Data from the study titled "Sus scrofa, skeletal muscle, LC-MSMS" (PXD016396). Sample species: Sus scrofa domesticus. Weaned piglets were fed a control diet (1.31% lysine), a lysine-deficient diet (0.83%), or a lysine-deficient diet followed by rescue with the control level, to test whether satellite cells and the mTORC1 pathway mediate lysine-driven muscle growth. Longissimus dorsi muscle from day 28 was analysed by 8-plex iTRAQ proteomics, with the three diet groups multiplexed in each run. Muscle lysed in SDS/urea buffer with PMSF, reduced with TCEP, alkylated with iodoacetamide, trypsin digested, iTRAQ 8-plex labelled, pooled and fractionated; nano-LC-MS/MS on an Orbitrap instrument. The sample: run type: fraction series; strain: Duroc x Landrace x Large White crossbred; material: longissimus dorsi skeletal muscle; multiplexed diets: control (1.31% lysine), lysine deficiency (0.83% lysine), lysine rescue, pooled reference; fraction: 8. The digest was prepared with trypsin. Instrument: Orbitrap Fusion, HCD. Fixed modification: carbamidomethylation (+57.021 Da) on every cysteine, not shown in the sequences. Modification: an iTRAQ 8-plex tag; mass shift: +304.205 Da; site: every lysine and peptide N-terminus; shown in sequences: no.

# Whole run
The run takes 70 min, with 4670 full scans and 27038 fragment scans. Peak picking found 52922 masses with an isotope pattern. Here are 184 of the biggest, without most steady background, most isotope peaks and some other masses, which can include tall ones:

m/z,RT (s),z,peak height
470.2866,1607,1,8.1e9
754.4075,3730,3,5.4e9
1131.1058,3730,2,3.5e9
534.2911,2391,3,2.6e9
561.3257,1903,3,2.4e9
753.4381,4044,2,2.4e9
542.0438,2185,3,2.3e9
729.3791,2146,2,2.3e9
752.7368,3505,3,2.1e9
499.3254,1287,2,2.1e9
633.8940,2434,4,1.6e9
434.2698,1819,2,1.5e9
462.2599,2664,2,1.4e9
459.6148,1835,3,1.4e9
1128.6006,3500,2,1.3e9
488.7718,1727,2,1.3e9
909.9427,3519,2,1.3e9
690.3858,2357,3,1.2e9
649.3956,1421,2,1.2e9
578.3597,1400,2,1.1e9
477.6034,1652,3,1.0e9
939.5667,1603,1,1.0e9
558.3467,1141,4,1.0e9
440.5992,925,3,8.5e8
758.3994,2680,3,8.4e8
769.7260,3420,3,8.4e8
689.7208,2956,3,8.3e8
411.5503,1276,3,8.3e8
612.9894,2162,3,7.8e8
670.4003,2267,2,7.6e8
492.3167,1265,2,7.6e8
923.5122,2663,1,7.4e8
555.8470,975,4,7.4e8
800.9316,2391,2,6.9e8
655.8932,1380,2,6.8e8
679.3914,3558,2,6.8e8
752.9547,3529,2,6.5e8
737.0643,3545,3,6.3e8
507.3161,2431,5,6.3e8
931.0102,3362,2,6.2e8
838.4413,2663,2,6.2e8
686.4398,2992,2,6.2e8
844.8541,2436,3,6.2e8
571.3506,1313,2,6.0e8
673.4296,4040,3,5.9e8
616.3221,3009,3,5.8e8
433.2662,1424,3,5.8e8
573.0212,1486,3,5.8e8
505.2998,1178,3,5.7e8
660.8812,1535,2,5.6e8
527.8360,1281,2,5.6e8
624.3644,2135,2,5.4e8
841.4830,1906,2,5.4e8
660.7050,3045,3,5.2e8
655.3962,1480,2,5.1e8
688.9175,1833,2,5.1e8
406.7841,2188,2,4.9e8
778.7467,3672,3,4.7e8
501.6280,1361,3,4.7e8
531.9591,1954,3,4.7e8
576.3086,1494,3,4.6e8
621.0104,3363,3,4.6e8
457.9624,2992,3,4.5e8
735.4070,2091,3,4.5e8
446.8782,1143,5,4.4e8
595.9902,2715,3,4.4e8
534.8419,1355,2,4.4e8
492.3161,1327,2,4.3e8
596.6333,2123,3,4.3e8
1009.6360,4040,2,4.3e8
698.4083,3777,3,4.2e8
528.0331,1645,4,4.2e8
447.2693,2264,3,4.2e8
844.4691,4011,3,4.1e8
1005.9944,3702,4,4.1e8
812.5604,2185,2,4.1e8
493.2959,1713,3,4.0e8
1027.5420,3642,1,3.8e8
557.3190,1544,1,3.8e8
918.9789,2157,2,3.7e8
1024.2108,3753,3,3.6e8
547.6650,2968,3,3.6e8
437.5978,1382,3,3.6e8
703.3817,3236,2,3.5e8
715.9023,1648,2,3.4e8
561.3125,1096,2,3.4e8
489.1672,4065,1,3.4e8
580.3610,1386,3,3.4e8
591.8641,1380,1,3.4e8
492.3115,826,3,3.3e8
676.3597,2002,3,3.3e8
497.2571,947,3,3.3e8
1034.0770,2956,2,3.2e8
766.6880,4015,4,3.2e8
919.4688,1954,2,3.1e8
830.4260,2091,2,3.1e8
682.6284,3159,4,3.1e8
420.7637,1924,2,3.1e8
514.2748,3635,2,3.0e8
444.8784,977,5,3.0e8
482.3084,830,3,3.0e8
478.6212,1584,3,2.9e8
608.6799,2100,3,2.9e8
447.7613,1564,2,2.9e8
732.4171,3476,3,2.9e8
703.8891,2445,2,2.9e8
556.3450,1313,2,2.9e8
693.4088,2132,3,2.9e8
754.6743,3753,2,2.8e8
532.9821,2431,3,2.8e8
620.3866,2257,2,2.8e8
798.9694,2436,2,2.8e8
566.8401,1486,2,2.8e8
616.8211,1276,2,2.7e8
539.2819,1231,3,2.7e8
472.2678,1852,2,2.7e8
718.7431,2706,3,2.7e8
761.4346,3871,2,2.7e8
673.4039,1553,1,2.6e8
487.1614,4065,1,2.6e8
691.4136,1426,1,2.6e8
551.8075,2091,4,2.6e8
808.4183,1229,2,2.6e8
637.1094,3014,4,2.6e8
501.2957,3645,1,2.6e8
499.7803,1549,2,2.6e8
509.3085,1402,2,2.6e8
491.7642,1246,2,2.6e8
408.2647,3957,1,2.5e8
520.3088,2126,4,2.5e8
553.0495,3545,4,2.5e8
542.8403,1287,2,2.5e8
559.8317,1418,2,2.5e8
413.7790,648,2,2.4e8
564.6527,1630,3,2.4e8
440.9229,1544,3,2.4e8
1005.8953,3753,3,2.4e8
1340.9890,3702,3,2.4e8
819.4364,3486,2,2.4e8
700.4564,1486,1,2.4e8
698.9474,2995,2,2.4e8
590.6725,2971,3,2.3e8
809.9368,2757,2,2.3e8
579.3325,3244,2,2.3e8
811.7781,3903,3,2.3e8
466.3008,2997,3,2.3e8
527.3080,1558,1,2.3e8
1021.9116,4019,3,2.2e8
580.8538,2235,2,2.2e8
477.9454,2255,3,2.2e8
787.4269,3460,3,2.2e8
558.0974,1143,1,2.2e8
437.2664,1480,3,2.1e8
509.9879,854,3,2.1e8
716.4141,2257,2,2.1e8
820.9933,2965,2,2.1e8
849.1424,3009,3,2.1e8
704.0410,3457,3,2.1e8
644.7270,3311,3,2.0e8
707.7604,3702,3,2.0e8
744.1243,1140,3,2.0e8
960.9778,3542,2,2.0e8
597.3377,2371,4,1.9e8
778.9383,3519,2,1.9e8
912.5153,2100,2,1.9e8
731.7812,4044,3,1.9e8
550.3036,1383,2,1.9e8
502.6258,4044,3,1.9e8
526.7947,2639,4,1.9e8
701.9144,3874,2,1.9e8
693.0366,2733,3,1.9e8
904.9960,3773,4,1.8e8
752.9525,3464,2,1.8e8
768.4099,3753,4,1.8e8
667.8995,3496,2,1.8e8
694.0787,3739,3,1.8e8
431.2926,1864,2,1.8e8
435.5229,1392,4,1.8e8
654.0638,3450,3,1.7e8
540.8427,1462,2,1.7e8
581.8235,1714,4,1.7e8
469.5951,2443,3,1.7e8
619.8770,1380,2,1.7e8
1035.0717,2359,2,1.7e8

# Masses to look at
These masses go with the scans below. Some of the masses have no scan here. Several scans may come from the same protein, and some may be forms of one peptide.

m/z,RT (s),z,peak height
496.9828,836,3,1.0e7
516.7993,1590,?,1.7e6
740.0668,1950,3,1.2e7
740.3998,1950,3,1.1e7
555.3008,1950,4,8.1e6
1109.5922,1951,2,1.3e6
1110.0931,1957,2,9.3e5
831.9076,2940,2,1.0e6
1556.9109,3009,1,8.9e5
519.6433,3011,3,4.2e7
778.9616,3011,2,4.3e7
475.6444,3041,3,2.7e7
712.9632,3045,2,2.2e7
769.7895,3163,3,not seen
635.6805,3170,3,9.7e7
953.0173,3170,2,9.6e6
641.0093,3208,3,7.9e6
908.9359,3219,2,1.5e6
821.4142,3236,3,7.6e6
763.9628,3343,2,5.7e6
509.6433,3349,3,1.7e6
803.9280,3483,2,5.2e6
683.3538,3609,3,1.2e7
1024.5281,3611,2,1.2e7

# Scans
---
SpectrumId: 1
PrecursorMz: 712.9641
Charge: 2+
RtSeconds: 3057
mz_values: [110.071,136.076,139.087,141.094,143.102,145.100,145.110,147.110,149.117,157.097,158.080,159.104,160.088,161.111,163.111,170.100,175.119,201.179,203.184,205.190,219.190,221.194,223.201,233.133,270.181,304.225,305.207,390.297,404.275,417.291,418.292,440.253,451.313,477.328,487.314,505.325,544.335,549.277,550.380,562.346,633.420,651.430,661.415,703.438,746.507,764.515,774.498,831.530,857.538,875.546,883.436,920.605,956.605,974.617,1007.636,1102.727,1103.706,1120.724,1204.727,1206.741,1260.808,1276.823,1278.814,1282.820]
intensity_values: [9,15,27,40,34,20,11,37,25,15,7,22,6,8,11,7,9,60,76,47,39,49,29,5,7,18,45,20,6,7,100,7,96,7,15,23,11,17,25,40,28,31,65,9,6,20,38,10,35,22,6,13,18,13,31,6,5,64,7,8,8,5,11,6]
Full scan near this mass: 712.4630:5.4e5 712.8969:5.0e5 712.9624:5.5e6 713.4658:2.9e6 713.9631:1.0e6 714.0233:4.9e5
What each peak is: 157.097 = int. GV | 270.181 = int. GVL | 390.297 = a1 | 418.292 = b1 | 451.313 = y1 | 477.328 = a2 | 487.314 = b2-H2O | 505.325 = b2 | 544.335 = b3-H2O | 550.380 = y2 | 562.346 = b3 | 633.420 = y3-H2O | 651.430 = y3 | 661.415 = b4 | 746.507 = y4-H2O | 764.515 = y4 | 774.498 = b5 | 857.538 = b6-H2O | 875.546 = b6 | 920.605 = y6 | 956.605 = b7-H2O | 974.617 = b7 | 1007.636 = y7
Proposed peptides:
#1 LSGVLTVK (0.99)
Protein: Titin (A0A480SN35)

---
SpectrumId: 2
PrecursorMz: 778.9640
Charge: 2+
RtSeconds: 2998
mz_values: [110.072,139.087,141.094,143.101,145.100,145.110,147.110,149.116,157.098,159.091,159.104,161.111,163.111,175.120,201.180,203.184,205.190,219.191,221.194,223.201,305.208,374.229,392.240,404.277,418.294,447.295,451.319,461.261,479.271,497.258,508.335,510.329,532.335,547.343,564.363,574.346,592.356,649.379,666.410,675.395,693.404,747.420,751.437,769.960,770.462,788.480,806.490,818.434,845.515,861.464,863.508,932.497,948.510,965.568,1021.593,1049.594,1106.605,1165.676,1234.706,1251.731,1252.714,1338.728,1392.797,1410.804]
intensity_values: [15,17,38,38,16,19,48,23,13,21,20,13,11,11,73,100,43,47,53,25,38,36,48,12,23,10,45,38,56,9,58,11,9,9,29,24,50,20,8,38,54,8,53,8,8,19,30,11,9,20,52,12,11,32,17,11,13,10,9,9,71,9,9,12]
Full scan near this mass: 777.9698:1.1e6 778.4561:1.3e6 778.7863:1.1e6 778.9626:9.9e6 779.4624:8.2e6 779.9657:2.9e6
What each peak is: 159.091 = Imm-W | 392.240 = b1 | 451.319 = y1 | 461.261 = b2-H2O | 479.271 = b2 | 508.335 = y2 | 564.363 = a3 | 574.346 = b3-H2O | 592.356 = b3 | 675.395 = b4-H2O | 693.404 = b4 | 751.437 = y4 | 769.960 = prec-H2O 2+ | 770.462 = prec-H2O 2+ 13C | 788.480 = b5-H2O | 806.490 = b5 | 863.508 = b6 | 965.568 = y6 | 1021.593 = a7 | 1049.594 = b7 | 1106.605 = b8 | 1165.676 = y8
Proposed peptides:
#1 SSITLGWGK (0.99)
Protein: Titin (A0A480SN35)

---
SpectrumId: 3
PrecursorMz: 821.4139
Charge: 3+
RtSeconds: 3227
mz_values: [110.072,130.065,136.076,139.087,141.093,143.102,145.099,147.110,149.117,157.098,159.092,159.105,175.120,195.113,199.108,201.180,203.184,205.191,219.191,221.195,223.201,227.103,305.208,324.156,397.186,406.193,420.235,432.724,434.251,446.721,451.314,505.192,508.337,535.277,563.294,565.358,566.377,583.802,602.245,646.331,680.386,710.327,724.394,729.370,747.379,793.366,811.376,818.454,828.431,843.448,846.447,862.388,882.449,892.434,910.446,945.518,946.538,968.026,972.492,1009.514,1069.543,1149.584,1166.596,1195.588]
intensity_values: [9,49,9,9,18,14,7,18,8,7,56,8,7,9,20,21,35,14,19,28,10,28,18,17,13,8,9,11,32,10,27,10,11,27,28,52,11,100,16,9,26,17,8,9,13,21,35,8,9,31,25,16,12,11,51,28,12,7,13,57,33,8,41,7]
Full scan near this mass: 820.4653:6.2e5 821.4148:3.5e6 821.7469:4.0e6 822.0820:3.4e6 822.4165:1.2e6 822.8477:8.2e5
What each peak is: 136.076 = Imm-Y | 159.092 = Imm-W | 195.113 = int. PP | 199.108 = int. TP | 227.103 = int. PE | 324.156 = int. PPE | 434.251 = b1 | 451.314 = y1 | 505.192 = int. PEYD | 508.337 = y2 | 535.277 = y7 2+ | 563.294 = b2 | 565.358 = y3 | 583.802 = y8 2+ | 602.245 = int. PPEYD | 646.331 = b3-CH4SO | 680.386 = y4 | 710.327 = b3 | 747.379 = b4-CH4SO | 793.366 = b4-H2O | 811.376 = b4 | 843.448 = y5 | 846.447 = b5-CH4SO | 882.449 = a5 | 892.434 = b5-H2O | 910.446 = b5 | 945.518 = b6-CH4SO | 972.492 = y6 | 1009.514 = b6 | 1069.543 = y7 | 1166.596 = y8 | 1195.588 = b7
Proposed peptides:
#1 EEM(ox)TVVWTPPEYDGGK (0.99)
Protein: Titin (A0A480SN35)

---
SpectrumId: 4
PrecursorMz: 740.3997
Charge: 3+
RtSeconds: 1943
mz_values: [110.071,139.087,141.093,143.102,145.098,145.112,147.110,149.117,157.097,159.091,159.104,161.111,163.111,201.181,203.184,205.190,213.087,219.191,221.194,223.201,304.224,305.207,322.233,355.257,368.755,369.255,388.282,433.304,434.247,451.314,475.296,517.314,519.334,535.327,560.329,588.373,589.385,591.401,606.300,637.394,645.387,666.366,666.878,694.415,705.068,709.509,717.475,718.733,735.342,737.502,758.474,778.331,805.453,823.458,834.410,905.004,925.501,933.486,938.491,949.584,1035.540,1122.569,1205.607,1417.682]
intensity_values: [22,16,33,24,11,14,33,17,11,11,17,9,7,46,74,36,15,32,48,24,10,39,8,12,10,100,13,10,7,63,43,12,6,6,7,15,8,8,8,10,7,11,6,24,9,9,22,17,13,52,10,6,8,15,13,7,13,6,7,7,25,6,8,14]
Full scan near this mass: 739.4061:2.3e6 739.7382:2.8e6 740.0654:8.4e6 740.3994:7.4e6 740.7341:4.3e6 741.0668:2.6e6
What each peak is: 159.091 = Imm-W | 369.255 = b1 2+ | 433.304 = y1-H2O | 451.314 = y1 | 475.296 = b3 2+ | 637.394 = y2 | 694.415 = y3 | 709.509 = a1 | 718.733 = prec-CH4SO 3+ | 737.502 = b1 | 805.453 = y4-H2O | 823.458 = y4 | 938.491 = y5 | 949.584 = b3 | 1035.540 = y6 | 1122.569 = y7 | 1205.607 = y8-CH4SO | 1417.682 = y10-CH4SO
Proposed peptides:
#1 KPDM(ox)SPDEGWK picked at isotope +1 (0.99)
Protein: Titin (A0A480SN35)

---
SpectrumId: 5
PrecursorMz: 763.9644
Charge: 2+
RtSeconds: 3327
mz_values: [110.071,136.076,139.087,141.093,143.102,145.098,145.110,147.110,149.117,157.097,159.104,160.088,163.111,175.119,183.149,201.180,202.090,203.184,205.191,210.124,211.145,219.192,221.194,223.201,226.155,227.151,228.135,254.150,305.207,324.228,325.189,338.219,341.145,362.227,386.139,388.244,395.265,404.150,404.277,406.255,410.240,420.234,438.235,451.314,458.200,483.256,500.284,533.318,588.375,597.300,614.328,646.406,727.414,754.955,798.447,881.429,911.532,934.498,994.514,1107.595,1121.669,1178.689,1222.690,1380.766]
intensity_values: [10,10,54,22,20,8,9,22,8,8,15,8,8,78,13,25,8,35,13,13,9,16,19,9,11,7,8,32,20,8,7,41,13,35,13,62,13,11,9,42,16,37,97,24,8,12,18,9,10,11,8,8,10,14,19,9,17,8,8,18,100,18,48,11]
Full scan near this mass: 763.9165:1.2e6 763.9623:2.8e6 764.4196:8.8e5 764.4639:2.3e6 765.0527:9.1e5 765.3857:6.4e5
What each peak is: 175.119 = y1 | 324.228 = int. PIL | 325.189 = int. INP | 395.265 = int. PILA | 483.256 = y4-NH3 | 500.284 = y4 | 597.300 = y5-NH3 | 614.328 = y5 | 727.414 = y6 | 754.955 = prec-H2O 2+ | 798.447 = y7 | 911.532 = y8 | 1121.669 = y10
Proposed peptides:
#1 TPILAINPIDR (0.99)
Protein: Titin (A0A480SN35)

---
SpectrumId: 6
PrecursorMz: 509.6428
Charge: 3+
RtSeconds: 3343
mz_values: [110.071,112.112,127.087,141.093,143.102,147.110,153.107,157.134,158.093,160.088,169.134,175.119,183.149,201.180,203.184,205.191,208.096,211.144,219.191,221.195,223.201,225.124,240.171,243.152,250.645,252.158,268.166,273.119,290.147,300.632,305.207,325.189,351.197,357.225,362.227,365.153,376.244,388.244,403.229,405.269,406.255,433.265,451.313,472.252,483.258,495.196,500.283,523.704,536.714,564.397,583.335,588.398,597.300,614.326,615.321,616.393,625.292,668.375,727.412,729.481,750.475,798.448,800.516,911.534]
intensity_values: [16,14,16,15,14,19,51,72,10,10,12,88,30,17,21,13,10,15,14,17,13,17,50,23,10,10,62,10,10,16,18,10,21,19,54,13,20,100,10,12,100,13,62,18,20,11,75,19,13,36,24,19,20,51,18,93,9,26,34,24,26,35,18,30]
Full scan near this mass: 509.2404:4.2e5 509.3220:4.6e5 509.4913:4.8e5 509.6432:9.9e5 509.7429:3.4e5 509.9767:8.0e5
Same neutral mass as scan 5, in a different charge state and at about the same time. Shared peaks include scan 5's y1, y4, y5, y6, y7 and y8.
What each peak is: 158.093 = y1-NH3 | 175.119 = y1 | 250.645 = y4 2+ | 273.119 = y2-NH3 | 290.147 = y2 | 325.189 = int. INP | 403.229 = y3 | 406.255 = b1 | 483.258 = y4-NH3 | 500.283 = y4 | 588.398 = a3 | 597.300 = y5-NH3 | 614.326 = y5 | 616.393 = b3 | 727.412 = y6 | 729.481 = b4 | 798.448 = y7 | 800.516 = b5 | 911.534 = y8
Proposed peptides:
#1 TPILAINPIDR (0.99)
Protein: Titin (A0A480SN35)

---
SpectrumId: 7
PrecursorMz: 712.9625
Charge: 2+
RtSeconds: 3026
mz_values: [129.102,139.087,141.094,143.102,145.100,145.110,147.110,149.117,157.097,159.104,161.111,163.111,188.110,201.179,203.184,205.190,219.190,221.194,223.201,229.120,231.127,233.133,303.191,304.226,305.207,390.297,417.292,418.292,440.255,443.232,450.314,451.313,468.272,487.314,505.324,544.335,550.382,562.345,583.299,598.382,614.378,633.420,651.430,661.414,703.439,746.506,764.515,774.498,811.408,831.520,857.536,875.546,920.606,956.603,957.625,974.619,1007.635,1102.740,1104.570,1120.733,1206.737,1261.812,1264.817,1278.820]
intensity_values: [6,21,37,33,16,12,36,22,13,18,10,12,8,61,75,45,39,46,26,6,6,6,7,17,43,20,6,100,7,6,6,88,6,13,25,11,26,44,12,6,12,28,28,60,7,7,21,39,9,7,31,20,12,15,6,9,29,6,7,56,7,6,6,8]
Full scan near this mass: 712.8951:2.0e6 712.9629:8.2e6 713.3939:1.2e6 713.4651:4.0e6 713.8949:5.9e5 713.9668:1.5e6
The same precursor as scan 1. Shared peaks include that scan's b6, b7, y1, y2, y3, y4, y6 and y7.
What each peak is: 129.102 = int. GV-CO | 157.097 = int. GV | 390.297 = a1 | 418.292 = b1 | 451.313 = y1 | 487.314 = b2-H2O | 505.324 = b2 | 544.335 = b3-H2O | 550.382 = y2 | 562.345 = b3 | 633.420 = y3-H2O | 651.430 = y3 | 661.414 = b4 | 746.506 = y4-H2O | 764.515 = y4 | 774.498 = b5 | 857.536 = b6-H2O | 875.546 = b6 | 920.606 = y6 | 956.603 = b7-H2O | 974.619 = b7 | 1007.635 = y7
Proposed peptides:
#1 LSGVLTVK (0.99)
Protein: Titin (A0A480SN35)

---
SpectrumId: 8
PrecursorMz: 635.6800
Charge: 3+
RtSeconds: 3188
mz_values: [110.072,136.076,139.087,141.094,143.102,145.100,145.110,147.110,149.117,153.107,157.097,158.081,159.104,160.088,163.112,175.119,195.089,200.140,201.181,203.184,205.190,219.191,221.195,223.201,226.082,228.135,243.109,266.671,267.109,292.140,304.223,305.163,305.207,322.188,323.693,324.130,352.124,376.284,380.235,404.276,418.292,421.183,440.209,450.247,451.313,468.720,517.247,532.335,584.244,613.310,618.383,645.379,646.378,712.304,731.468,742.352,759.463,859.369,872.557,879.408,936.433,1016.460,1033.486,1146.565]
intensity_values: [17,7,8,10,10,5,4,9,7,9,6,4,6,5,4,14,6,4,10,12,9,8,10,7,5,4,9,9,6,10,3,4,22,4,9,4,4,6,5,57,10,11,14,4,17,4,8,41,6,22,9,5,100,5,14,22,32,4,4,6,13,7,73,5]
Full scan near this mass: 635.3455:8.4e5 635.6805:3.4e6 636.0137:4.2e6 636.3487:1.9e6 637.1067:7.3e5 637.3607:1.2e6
What each peak is: 110.072 = Imm-H | 136.076 = Imm-Y | 175.119 = y1 | 195.089 = int. GH | 200.140 = int. NL-CO | 228.135 = int. NL | 243.109 = int. QN | 267.109 = int. HE | 292.140 = int. PGH | 305.163 = y2-NH3 | 322.188 = y2 | 324.130 = int. GHE | 376.284 = a1 | 421.183 = int. PGHE | 440.209 = y6 2+ | 450.247 = y3 | 468.720 = y7 2+ | 517.247 = y8 2+ | 532.335 = b2 | 584.244 = int. PGHEY | 613.310 = y4 | 618.383 = a3 | 646.378 = b3 | 712.304 = int. PGHEYQ | 731.468 = a4 | 742.352 = y5 | 759.463 = b4 | 872.557 = b5 | 879.408 = y6 | 936.433 = y7 | 1016.460 = y8-NH3 | 1033.486 = y8 | 1146.565 = y9
Proposed peptides:
#1 VQNLLPGHEYQFR (0.99)
Protein: Titin (A0A480SN35)

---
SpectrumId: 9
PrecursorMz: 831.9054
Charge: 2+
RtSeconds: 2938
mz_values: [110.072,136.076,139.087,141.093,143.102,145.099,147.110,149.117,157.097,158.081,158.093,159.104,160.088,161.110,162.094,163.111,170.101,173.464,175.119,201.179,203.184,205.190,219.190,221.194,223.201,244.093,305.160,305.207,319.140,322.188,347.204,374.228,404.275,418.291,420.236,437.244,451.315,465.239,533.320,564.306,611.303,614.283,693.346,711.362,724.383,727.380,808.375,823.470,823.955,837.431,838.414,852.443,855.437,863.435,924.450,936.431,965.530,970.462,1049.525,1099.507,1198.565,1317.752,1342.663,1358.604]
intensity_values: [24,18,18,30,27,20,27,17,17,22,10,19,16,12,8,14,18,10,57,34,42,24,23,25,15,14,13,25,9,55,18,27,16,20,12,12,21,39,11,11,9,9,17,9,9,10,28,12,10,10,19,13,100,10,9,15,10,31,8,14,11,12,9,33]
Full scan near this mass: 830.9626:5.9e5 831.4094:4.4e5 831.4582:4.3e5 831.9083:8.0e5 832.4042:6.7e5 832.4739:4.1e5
What each peak is: 136.076 = Imm-Y | 158.093 = y1-NH3 | 175.119 = y1 | 305.160 = y2-NH3 | 322.188 = y2 | 437.244 = a1 | 465.239 = b1 | 564.306 = b2 | 614.283 = y4 | 693.346 = b3 | 727.380 = y5 | 808.375 = b4 | 837.431 = y6-H2O | 838.414 = y6-NH3 | 855.437 = y6 | 936.431 = b5 | 970.462 = y7 | 1049.525 = b6 | 1099.507 = y8 | 1198.565 = y9
Proposed peptides:
#1 CVEN(deam)QIYEFR (0.99)
Protein: Titin (A0A480SN35)

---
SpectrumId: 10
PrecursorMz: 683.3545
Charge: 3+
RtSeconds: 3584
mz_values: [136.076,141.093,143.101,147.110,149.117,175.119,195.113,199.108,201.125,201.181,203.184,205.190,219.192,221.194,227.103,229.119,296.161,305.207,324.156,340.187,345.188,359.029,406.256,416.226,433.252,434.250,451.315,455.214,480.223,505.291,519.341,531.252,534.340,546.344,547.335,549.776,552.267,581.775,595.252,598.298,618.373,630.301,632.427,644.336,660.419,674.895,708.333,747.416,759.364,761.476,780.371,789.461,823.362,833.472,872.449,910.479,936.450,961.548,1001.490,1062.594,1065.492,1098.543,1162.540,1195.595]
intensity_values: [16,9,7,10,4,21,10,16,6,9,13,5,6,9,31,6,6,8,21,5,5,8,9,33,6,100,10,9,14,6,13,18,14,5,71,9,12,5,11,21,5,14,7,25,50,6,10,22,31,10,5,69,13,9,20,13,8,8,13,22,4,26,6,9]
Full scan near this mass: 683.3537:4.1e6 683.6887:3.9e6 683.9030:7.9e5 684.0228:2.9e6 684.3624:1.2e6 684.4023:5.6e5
What each peak is: 175.119 = y1 | 195.113 = int. PP | 199.108 = int. EP-CO | 201.125 = int. ID-CO | 227.103 = int. EP | 229.119 = int. ID | 324.156 = int. EPP | 340.187 = int. LEP | 345.188 = y3-CH4SO | 406.256 = a1 | 416.226 = y4-CH4SO | 434.250 = b1 | 455.214 = int. PEID | 480.223 = y4 | 519.341 = a2 | 531.252 = y5-CH4SO | 547.335 = b2 | 549.776 = y10-CH4SO 2+ | 552.267 = int. PPEID | 581.775 = y10 2+ | 595.252 = y5 | 598.298 = y11-CH4SO 2+ | 630.301 = y11 2+ | 632.427 = a3 | 644.336 = y6-CH4SO | 660.419 = b3 | 708.333 = y6 | 759.364 = y7-CH4SO | 761.476 = a4 | 789.461 = b4 | 823.362 = y7 | 872.449 = y8-CH4SO | 936.450 = y8 | 1001.490 = y9-CH4SO | 1065.492 = y9 | 1098.543 = y10-CH4SO | 1162.540 = y10 | 1195.595 = y11-CH4SO
Proposed peptides:
#1 EILEPPEIDLDASM(ox)R (0.99)
Protein: Titin (A0A480SN35)

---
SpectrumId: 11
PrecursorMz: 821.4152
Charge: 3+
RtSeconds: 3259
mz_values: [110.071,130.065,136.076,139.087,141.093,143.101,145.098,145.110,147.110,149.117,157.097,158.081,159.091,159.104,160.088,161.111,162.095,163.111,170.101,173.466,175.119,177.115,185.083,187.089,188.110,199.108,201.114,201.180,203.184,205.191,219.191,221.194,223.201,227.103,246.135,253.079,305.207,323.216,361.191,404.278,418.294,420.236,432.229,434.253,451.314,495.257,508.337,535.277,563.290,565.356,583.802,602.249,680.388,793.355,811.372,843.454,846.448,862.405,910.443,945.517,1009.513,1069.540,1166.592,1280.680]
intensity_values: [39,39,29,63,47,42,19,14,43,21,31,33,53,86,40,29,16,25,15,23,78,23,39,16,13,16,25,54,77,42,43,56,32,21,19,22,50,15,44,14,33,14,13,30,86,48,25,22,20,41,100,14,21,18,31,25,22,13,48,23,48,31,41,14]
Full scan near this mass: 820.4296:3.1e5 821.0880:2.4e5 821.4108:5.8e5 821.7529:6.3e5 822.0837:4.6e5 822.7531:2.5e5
The same precursor as scan 3. The peaks in common include scan 3's y2, y3, y4, y5, y7, y7 2+, y8 and y8 2+.
What each peak is: 136.076 = Imm-Y | 159.091 = Imm-W | 434.253 = b1 | 451.314 = y1 | 508.337 = y2 | 535.277 = y7 2+ | 563.290 = b2 | 565.356 = y3 | 583.802 = y8 2+ | 680.388 = y4 | 793.355 = b4-H2O | 811.372 = b4 | 843.454 = y5 | 846.448 = b5-CH4SO | 910.443 = b5 | 945.517 = b6-CH4SO | 1009.513 = b6 | 1069.540 = y7 | 1166.592 = y8
Proposed peptides:
#1 EEM(ox)TVVWTPPEYDGGK (0.99)
Protein: Titin (A0A480SN35)

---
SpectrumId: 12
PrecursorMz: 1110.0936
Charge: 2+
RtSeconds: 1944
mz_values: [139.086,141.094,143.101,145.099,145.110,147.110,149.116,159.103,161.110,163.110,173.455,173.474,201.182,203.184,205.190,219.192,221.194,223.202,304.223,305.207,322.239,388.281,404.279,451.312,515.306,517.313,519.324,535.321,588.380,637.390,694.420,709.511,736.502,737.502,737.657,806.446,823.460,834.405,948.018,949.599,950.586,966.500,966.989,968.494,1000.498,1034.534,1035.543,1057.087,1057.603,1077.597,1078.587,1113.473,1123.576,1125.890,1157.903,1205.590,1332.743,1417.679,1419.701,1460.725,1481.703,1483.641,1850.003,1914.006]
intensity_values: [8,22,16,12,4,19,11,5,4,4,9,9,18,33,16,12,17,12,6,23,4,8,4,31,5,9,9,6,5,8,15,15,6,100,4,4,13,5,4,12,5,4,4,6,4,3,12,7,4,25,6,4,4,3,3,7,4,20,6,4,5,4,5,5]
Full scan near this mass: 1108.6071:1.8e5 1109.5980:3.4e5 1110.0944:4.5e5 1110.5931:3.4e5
What each peak is: 451.312 = y1 | 637.390 = y2 | 694.420 = y3 | 709.511 = a1 | 737.502 = b1 | 806.446 = y4-NH3 | 823.460 = y4 | 949.599 = b3 | 1035.543 = y6 | 1077.597 = prec-CH4SO 2+ | 1481.703 = y10
Proposed peptides:
#1 KPDM(ox)SPDEGWK picked at isotope +1 (0.98)
Protein: Titin (A0A480SN35)

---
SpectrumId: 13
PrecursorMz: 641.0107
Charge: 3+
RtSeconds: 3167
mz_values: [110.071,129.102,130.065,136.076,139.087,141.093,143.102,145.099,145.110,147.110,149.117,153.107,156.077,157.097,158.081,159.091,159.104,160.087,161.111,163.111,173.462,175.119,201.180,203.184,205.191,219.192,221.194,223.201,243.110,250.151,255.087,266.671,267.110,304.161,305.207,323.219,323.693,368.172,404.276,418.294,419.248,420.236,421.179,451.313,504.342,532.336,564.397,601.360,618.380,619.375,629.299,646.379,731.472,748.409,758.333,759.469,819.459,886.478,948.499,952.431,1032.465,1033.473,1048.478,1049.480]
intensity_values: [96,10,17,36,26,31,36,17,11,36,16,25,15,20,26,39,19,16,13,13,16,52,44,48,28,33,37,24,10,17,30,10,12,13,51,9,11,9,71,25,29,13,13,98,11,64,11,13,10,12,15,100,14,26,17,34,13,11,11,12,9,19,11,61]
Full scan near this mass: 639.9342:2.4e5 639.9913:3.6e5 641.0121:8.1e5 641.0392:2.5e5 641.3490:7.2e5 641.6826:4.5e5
What each peak is: no ion series assigned
Proposed peptides: unidentified

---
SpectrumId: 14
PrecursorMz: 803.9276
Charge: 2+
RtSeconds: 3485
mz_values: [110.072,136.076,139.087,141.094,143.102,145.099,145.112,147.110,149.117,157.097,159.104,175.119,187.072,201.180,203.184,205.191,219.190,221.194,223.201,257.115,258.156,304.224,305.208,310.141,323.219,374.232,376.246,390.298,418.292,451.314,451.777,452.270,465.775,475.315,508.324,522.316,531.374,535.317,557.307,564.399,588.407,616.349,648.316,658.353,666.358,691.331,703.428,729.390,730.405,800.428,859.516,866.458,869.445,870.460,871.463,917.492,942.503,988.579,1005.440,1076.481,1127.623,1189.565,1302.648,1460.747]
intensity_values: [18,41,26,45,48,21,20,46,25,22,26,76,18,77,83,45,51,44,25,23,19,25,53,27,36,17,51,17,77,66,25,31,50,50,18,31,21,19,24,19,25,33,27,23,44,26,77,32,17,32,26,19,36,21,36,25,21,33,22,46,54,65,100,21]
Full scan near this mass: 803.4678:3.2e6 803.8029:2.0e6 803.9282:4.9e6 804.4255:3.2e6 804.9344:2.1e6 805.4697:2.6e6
What each peak is: 136.076 = Imm-Y | 175.119 = y1 | 390.298 = a1 | 418.292 = b1 | 531.374 = b2 | 648.316 = y4 | 1005.440 = y7 | 1076.481 = y8 | 1189.565 = y9
Proposed peptides:
#1 LLANNEYYFR (0.99)
Protein: Titin (A0A480SN35)

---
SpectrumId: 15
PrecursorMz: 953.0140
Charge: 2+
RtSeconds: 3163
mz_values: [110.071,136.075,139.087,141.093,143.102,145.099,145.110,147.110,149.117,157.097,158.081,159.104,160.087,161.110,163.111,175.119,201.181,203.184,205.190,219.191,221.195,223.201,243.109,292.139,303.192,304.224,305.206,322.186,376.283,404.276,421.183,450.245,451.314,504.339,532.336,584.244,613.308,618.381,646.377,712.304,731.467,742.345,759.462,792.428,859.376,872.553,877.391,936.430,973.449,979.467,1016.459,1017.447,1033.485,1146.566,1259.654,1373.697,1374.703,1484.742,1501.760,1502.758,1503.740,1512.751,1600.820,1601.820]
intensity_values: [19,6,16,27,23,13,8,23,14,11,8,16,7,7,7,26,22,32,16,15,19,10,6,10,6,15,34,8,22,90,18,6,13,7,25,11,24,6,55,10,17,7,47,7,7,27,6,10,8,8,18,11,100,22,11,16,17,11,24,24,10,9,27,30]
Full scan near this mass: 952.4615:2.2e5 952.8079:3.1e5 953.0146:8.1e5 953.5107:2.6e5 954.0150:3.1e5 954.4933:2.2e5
Same neutral mass as scan 8, at another charge and at about the same time. Recurring here: scan 8's y1, y2, y3, y4, y5, y7, y8 and y9.
What each peak is: 110.071 = Imm-H | 136.075 = Imm-Y | 175.119 = y1 | 243.109 = int. QN | 292.139 = int. PGH | 322.186 = y2 | 376.283 = a1 | 404.276 = b1 | 421.183 = int. PGHE | 450.245 = y3 | 504.339 = a2 | 532.336 = b2 | 584.244 = int. PGHEY | 613.308 = y4 | 618.381 = a3 | 646.377 = b3 | 712.304 = int. PGHEYQ | 731.467 = a4 | 742.345 = y5 | 759.462 = b4 | 792.428 = b11 2+ | 872.553 = b5 | 936.430 = y7 | 1016.459 = y8-NH3 | 1033.485 = y8 | 1146.566 = y9 | 1259.654 = y10 | 1373.697 = y11 | 1374.703 = y11 13C | 1484.742 = y12-NH3 | 1501.760 = y12 | 1502.758 = y12 13C
Proposed peptides:
#1 VQNLLPGHEYQFR (0.99)
Protein: Titin (A0A480SN35)

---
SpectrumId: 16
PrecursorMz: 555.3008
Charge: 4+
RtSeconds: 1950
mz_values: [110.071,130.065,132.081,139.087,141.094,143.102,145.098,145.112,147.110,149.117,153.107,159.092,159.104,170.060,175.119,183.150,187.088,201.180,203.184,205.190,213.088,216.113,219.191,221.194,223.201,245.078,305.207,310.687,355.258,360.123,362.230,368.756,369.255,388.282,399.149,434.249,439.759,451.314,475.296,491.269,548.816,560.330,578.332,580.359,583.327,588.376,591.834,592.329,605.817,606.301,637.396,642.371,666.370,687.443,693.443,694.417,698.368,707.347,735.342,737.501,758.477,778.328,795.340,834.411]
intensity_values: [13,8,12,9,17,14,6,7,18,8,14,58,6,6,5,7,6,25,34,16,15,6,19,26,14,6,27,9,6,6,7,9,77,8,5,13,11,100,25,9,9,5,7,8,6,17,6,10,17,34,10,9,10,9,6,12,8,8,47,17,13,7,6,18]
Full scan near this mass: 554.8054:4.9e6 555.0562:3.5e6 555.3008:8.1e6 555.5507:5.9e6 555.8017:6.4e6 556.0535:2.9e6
What each peak is: 159.092 = Imm-W | 305.207 = tag ion | 310.687 = y2-NH3 2+ | 360.123 = int. PDM(ox) | 369.255 = b1 2+ | 399.149 = int. PDEG | 451.314 = y1 | 475.296 = b3 2+ | 548.816 = b4 2+ | 583.327 = b5-H2O 2+ | 592.329 = b5 2+ | 637.396 = y2 | 694.417 = y3 | 698.368 = b7 2+ | 737.501 = b1
Proposed peptides:
#1 KPDM(ox)SPDEGWK (0.99)
Protein: Titin (A0A480SN35)
Further peaks fit a co-eluting peptide: GEDEVVTSSHLAVHK [z=4] - 588.376 = y2 | 606.301 = b3 | 687.443 = y3 | 735.342 = b4 | 758.477 = y4 | 834.411 = b5

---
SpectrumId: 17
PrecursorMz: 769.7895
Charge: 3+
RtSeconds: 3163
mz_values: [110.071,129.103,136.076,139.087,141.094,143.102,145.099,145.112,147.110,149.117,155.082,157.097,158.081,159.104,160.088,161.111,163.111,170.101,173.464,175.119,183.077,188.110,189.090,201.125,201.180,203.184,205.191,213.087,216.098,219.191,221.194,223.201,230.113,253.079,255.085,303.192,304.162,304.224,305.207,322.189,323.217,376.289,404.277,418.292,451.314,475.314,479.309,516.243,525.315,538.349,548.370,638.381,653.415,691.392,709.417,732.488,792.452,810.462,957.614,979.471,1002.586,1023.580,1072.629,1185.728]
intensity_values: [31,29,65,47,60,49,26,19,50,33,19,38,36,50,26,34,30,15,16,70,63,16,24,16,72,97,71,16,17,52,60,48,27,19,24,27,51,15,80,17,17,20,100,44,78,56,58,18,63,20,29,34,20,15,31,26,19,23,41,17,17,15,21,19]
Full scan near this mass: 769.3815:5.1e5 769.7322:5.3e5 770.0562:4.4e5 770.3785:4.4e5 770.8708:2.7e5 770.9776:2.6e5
What each peak is: 136.076 = Imm-Y | 175.119 = y1 | 376.289 = a1 | 404.277 = b1 | 475.314 = b2 | 479.309 = y6 2+ | 525.315 = y5 | 638.381 = b3 | 709.417 = b4 | 792.452 = b5-H2O | 810.462 = b5 | 957.614 = y6 | 1023.580 = b7 | 1072.629 = y7 | 1185.728 = y8
Proposed peptides:
#1 VAYATVNVLDKPGPVR (0.99)
Protein: Titin (A0A480SN35)

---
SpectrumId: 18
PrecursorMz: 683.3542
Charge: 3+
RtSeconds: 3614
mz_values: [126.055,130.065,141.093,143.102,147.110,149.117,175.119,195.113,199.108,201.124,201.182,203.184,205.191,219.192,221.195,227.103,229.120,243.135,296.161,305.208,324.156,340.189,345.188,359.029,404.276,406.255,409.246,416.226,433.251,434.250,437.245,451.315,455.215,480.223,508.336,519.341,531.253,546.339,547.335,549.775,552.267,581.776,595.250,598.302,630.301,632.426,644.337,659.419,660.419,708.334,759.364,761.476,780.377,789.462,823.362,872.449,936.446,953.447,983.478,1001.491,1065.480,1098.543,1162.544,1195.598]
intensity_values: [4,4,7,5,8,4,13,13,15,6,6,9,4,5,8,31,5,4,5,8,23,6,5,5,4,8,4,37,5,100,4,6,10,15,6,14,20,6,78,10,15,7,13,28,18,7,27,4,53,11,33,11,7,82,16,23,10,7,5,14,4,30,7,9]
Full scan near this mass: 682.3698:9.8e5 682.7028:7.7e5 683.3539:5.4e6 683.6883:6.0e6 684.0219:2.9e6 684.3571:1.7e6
Same precursor as scan 10 and at about the same time. Recurring here: scan 10's y5, y6, y7, y8, y9, y10, y10 2+ and y11 2+.
What each peak is: 175.119 = y1 | 195.113 = int. PP | 199.108 = int. EP-CO | 201.124 = int. ID-CO | 227.103 = int. EP | 229.120 = int. ID | 243.135 = int. LE | 324.156 = int. EPP | 340.189 = int. LEP | 345.188 = y3-CH4SO | 406.255 = a1 | 416.226 = y4-CH4SO | 434.250 = b1 | 455.215 = int. PEID | 480.223 = y4 | 519.341 = a2 | 531.253 = y5-CH4SO | 547.335 = b2 | 549.775 = y10-CH4SO 2+ | 552.267 = int. PPEID | 581.776 = y10 2+ | 595.250 = y5 | 598.302 = y11-CH4SO 2+ | 630.301 = y11 2+ | 632.426 = a3 | 644.337 = y6-CH4SO | 660.419 = b3 | 708.334 = y6 | 759.364 = y7-CH4SO | 761.476 = a4 | 789.462 = b4 | 823.362 = y7 | 872.449 = y8-CH4SO | 936.446 = y8 | 1001.491 = y9-CH4SO | 1065.480 = y9 | 1098.543 = y10-CH4SO | 1162.544 = y10 | 1195.598 = y11-CH4SO
Proposed peptides:
#1 EILEPPEIDLDASM(ox)R (0.99)
Protein: Titin (A0A480SN35)

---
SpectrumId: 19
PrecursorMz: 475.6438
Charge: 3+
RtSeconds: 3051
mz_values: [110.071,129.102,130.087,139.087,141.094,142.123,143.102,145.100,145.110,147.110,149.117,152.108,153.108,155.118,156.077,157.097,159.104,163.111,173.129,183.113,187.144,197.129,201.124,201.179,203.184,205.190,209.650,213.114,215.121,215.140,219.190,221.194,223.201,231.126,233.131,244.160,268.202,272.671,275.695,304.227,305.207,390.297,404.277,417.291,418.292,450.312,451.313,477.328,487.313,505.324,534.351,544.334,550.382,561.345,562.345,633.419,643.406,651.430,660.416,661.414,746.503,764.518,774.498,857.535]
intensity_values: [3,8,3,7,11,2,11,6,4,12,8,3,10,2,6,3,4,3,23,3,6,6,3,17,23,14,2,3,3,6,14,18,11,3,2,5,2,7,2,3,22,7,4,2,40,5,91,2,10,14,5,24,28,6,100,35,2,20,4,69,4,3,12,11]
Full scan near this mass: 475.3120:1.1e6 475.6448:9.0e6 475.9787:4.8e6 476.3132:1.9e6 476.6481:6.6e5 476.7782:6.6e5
The same neutral mass as scan 7, at another charge and at about the same time. Recurring here: that scan's b2, b3, b4, b5, y1, y2, y3 and y4.
What each peak is: 129.102 = int. GV-CO | 157.097 = int. GV | 275.695 = y2 2+ | 390.297 = a1 | 418.292 = b1 | 451.313 = y1 | 477.328 = a2 | 487.313 = b2-H2O | 505.324 = b2 | 534.351 = a3 | 544.334 = b3-H2O | 550.382 = y2 | 562.345 = b3 | 633.419 = y3-H2O | 643.406 = b4-H2O | 651.430 = y3 | 661.414 = b4 | 746.503 = y4-H2O | 764.518 = y4 | 774.498 = b5 | 857.535 = b6-H2O
Proposed peptides:
#1 LSGVLTVK (0.99)
Protein: Titin (A0A480SN35)

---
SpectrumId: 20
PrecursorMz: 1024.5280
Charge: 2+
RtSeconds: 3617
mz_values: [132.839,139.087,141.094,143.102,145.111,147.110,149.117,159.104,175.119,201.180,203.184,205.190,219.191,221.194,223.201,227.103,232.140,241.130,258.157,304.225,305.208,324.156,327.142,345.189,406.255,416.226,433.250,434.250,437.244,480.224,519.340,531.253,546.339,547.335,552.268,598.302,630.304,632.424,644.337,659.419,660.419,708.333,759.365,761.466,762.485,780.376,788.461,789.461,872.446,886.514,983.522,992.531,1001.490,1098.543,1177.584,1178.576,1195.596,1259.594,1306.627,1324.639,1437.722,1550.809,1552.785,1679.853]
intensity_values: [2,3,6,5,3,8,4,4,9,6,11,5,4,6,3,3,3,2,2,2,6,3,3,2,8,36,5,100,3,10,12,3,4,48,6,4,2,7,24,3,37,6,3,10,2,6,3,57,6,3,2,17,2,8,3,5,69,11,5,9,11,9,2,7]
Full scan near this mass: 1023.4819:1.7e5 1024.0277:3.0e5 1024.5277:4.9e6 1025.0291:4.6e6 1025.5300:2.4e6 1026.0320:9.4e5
The same neutral mass as scan 10, at another charge. Shared peaks include that scan's b1, b2, b3, b4, y1, y4, y6 and y11 2+.
What each peak is: 175.119 = y1 | 227.103 = int. EP | 258.157 = y2-CH4SO | 324.156 = int. EPP | 345.189 = y3-CH4SO | 406.255 = a1 | 416.226 = y4-CH4SO | 434.250 = b1 | 480.224 = y4 | 519.340 = a2 | 531.253 = y5-CH4SO | 547.335 = b2 | 552.268 = int. PPEID | 598.302 = y11-CH4SO 2+ | 630.304 = y11 2+ | 632.424 = a3 | 644.337 = y6-CH4SO | 660.419 = b3 | 708.333 = y6 | 759.365 = y7-CH4SO | 761.466 = a4 | 789.461 = b4 | 872.446 = y8-CH4SO | 886.514 = b5 | 992.531 = prec-CH4SO 2+ | 1001.490 = y9-CH4SO | 1098.543 = y10-CH4SO | 1195.596 = y11-CH4SO | 1259.594 = y11 | 1324.639 = y12-CH4SO | 1437.722 = y13-CH4SO | 1550.809 = b11-H2O
Proposed peptides:
#1 EILEPPEIDLDASM(ox)R (0.99)
Protein: Titin (A0A480SN35)

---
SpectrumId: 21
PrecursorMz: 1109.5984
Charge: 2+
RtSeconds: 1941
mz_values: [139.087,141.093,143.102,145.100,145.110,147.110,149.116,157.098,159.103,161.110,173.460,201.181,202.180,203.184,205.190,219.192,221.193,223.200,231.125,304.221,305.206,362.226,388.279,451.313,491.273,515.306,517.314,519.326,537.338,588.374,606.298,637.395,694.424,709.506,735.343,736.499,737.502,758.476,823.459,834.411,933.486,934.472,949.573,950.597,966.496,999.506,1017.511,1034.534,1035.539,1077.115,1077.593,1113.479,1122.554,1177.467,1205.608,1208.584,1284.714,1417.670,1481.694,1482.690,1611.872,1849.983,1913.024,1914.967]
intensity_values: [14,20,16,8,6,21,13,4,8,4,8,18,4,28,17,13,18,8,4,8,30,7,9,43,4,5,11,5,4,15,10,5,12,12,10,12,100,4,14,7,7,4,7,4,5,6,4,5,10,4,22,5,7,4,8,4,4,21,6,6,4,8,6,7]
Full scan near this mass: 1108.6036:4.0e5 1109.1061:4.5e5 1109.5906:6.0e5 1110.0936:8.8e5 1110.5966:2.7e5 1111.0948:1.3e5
Same neutral mass as scan 16, at another charge and at about the same time. Shared peaks include that scan's b1, y1, y2 and y3.
What each peak is: 451.313 = y1 | 637.395 = y2 | 694.424 = y3 | 709.506 = a1 | 737.502 = b1 | 823.459 = y4 | 1017.511 = y6-H2O | 1035.539 = y6 | 1077.593 = prec-CH4SO 2+ | 1122.554 = y7 | 1205.608 = y8-CH4SO | 1481.694 = y10 | 1482.690 = y10 13C
Proposed peptides:
#1 KPDM(ox)SPDEGWK (0.99)
Protein: Titin (A0A480SN35)

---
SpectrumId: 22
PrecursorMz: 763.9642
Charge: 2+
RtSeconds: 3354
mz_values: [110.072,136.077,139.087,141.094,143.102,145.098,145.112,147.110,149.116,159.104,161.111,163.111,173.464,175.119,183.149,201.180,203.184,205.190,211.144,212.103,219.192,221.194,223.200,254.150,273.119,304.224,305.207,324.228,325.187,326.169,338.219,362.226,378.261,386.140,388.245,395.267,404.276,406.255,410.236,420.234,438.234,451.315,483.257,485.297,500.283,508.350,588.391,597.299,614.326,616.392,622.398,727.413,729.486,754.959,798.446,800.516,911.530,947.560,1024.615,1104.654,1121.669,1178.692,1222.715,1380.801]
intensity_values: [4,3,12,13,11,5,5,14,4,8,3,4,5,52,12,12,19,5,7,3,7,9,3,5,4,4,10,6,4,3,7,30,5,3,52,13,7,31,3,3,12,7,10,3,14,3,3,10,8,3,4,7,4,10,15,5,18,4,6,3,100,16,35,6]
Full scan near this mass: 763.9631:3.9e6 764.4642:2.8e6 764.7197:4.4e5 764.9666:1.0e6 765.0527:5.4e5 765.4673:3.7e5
Same precursor as scan 5 and at about the same time. Recurring here: that scan's y1, y4, y5, y6, y7, y8 and y10.
What each peak is: 175.119 = y1 | 183.149 = int. PI-CO | 211.144 = int. PI | 212.103 = int. NP | 273.119 = y2-NH3 | 324.228 = int. PIL | 325.187 = int. INP | 326.169 = int. PID | 395.267 = int. PILA | 483.257 = y4-NH3 | 500.283 = y4 | 508.350 = int. PILAI | 597.299 = y5-NH3 | 614.326 = y5 | 616.392 = b3 | 727.413 = y6 | 729.486 = b4 | 754.959 = prec-H2O 2+ | 798.446 = y7 | 800.516 = b5 | 911.530 = y8 | 1024.615 = y9 | 1121.669 = y10
Proposed peptides:
#1 TPILAINPIDR (0.99)
Protein: Titin (A0A480SN35)

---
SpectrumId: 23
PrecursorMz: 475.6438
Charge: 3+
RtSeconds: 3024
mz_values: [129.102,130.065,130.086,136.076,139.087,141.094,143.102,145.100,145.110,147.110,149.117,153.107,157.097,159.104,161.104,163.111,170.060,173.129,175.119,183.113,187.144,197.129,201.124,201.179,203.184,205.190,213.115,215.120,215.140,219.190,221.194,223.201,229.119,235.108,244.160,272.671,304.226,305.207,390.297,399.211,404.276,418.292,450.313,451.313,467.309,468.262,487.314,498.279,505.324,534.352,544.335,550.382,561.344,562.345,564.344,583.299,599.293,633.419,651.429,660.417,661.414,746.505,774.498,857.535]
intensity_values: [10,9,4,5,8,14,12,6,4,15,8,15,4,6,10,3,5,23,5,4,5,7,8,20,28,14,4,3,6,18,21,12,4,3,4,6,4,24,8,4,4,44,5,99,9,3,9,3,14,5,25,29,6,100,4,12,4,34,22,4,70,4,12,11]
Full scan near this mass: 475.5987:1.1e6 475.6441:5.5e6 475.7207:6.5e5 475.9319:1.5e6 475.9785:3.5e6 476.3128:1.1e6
Same precursor as scan 19 and at about the same time. Recurring here: scan 19's b1, b2, b3, b4, b5, y1, y2 and y3.
What each peak is: 129.102 = int. GV-CO | 157.097 = int. GV | 390.297 = a1 | 418.292 = b1 | 451.313 = y1 | 487.314 = b2-H2O | 505.324 = b2 | 534.352 = a3 | 544.335 = b3-H2O | 550.382 = y2 | 562.345 = b3 | 633.419 = y3-H2O | 651.429 = y3 | 661.414 = b4 | 746.505 = y4-H2O | 774.498 = b5 | 857.535 = b6-H2O
Proposed peptides:
#1 LSGVLTVK (0.99)
Protein: Titin (A0A480SN35)

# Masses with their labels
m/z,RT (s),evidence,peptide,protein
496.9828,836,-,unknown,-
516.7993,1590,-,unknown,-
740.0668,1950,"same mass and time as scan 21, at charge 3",KPDM(ox)SPDEGWK,Titin (A0A480SN35)
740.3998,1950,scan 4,KPDM(ox)SPDEGWK picked at isotope +1,Titin (A0A480SN35)
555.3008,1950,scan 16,KPDM(ox)SPDEGWK,Titin (A0A480SN35)
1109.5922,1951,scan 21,KPDM(ox)SPDEGWK,Titin (A0A480SN35)
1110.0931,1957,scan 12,KPDM(ox)SPDEGWK picked at isotope +1,Titin (A0A480SN35)
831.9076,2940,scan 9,CVEN(deam)QIYEFR,Titin (A0A480SN35)
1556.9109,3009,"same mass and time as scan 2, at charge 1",SSITLGWGK,Titin (A0A480SN35)
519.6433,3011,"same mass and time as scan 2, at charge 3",SSITLGWGK,Titin (A0A480SN35)
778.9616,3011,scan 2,SSITLGWGK,Titin (A0A480SN35)
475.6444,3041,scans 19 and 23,LSGVLTVK,Titin (A0A480SN35)
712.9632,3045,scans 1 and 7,LSGVLTVK,Titin (A0A480SN35)
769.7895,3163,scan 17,VAYATVNVLDKPGPVR,Titin (A0A480SN35)
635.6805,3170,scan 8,VQNLLPGHEYQFR,Titin (A0A480SN35)
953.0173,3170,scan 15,VQNLLPGHEYQFR,Titin (A0A480SN35)
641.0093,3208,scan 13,unknown,-
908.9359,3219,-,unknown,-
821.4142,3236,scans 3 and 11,EEM(ox)TVVWTPPEYDGGK,Titin (A0A480SN35)
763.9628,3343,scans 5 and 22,TPILAINPIDR,Titin (A0A480SN35)
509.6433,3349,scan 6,TPILAINPIDR,Titin (A0A480SN35)
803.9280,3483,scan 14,LLANNEYYFR,Titin (A0A480SN35)
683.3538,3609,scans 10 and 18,EILEPPEIDLDASM(ox)R,Titin (A0A480SN35)
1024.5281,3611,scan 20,EILEPPEIDLDASM(ox)R,Titin (A0A480SN35)

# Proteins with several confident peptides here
- Scans 1, 2, 3, 4, 5, 6, 7, 8, 9, 10, 11, 12, 14, 15, 16, 17, 18, 19, 20, 21, 22 and 23: 10 peptides of Titin (A0A480SN35). These scans cover residues 12839-12848, 12865-12875, 12940-12949, 12982-12989, 13061-13076, 13185-13200, 13232-13244, 13286-13294, 13314-13324 and 13374-13388 of its 28113 residues.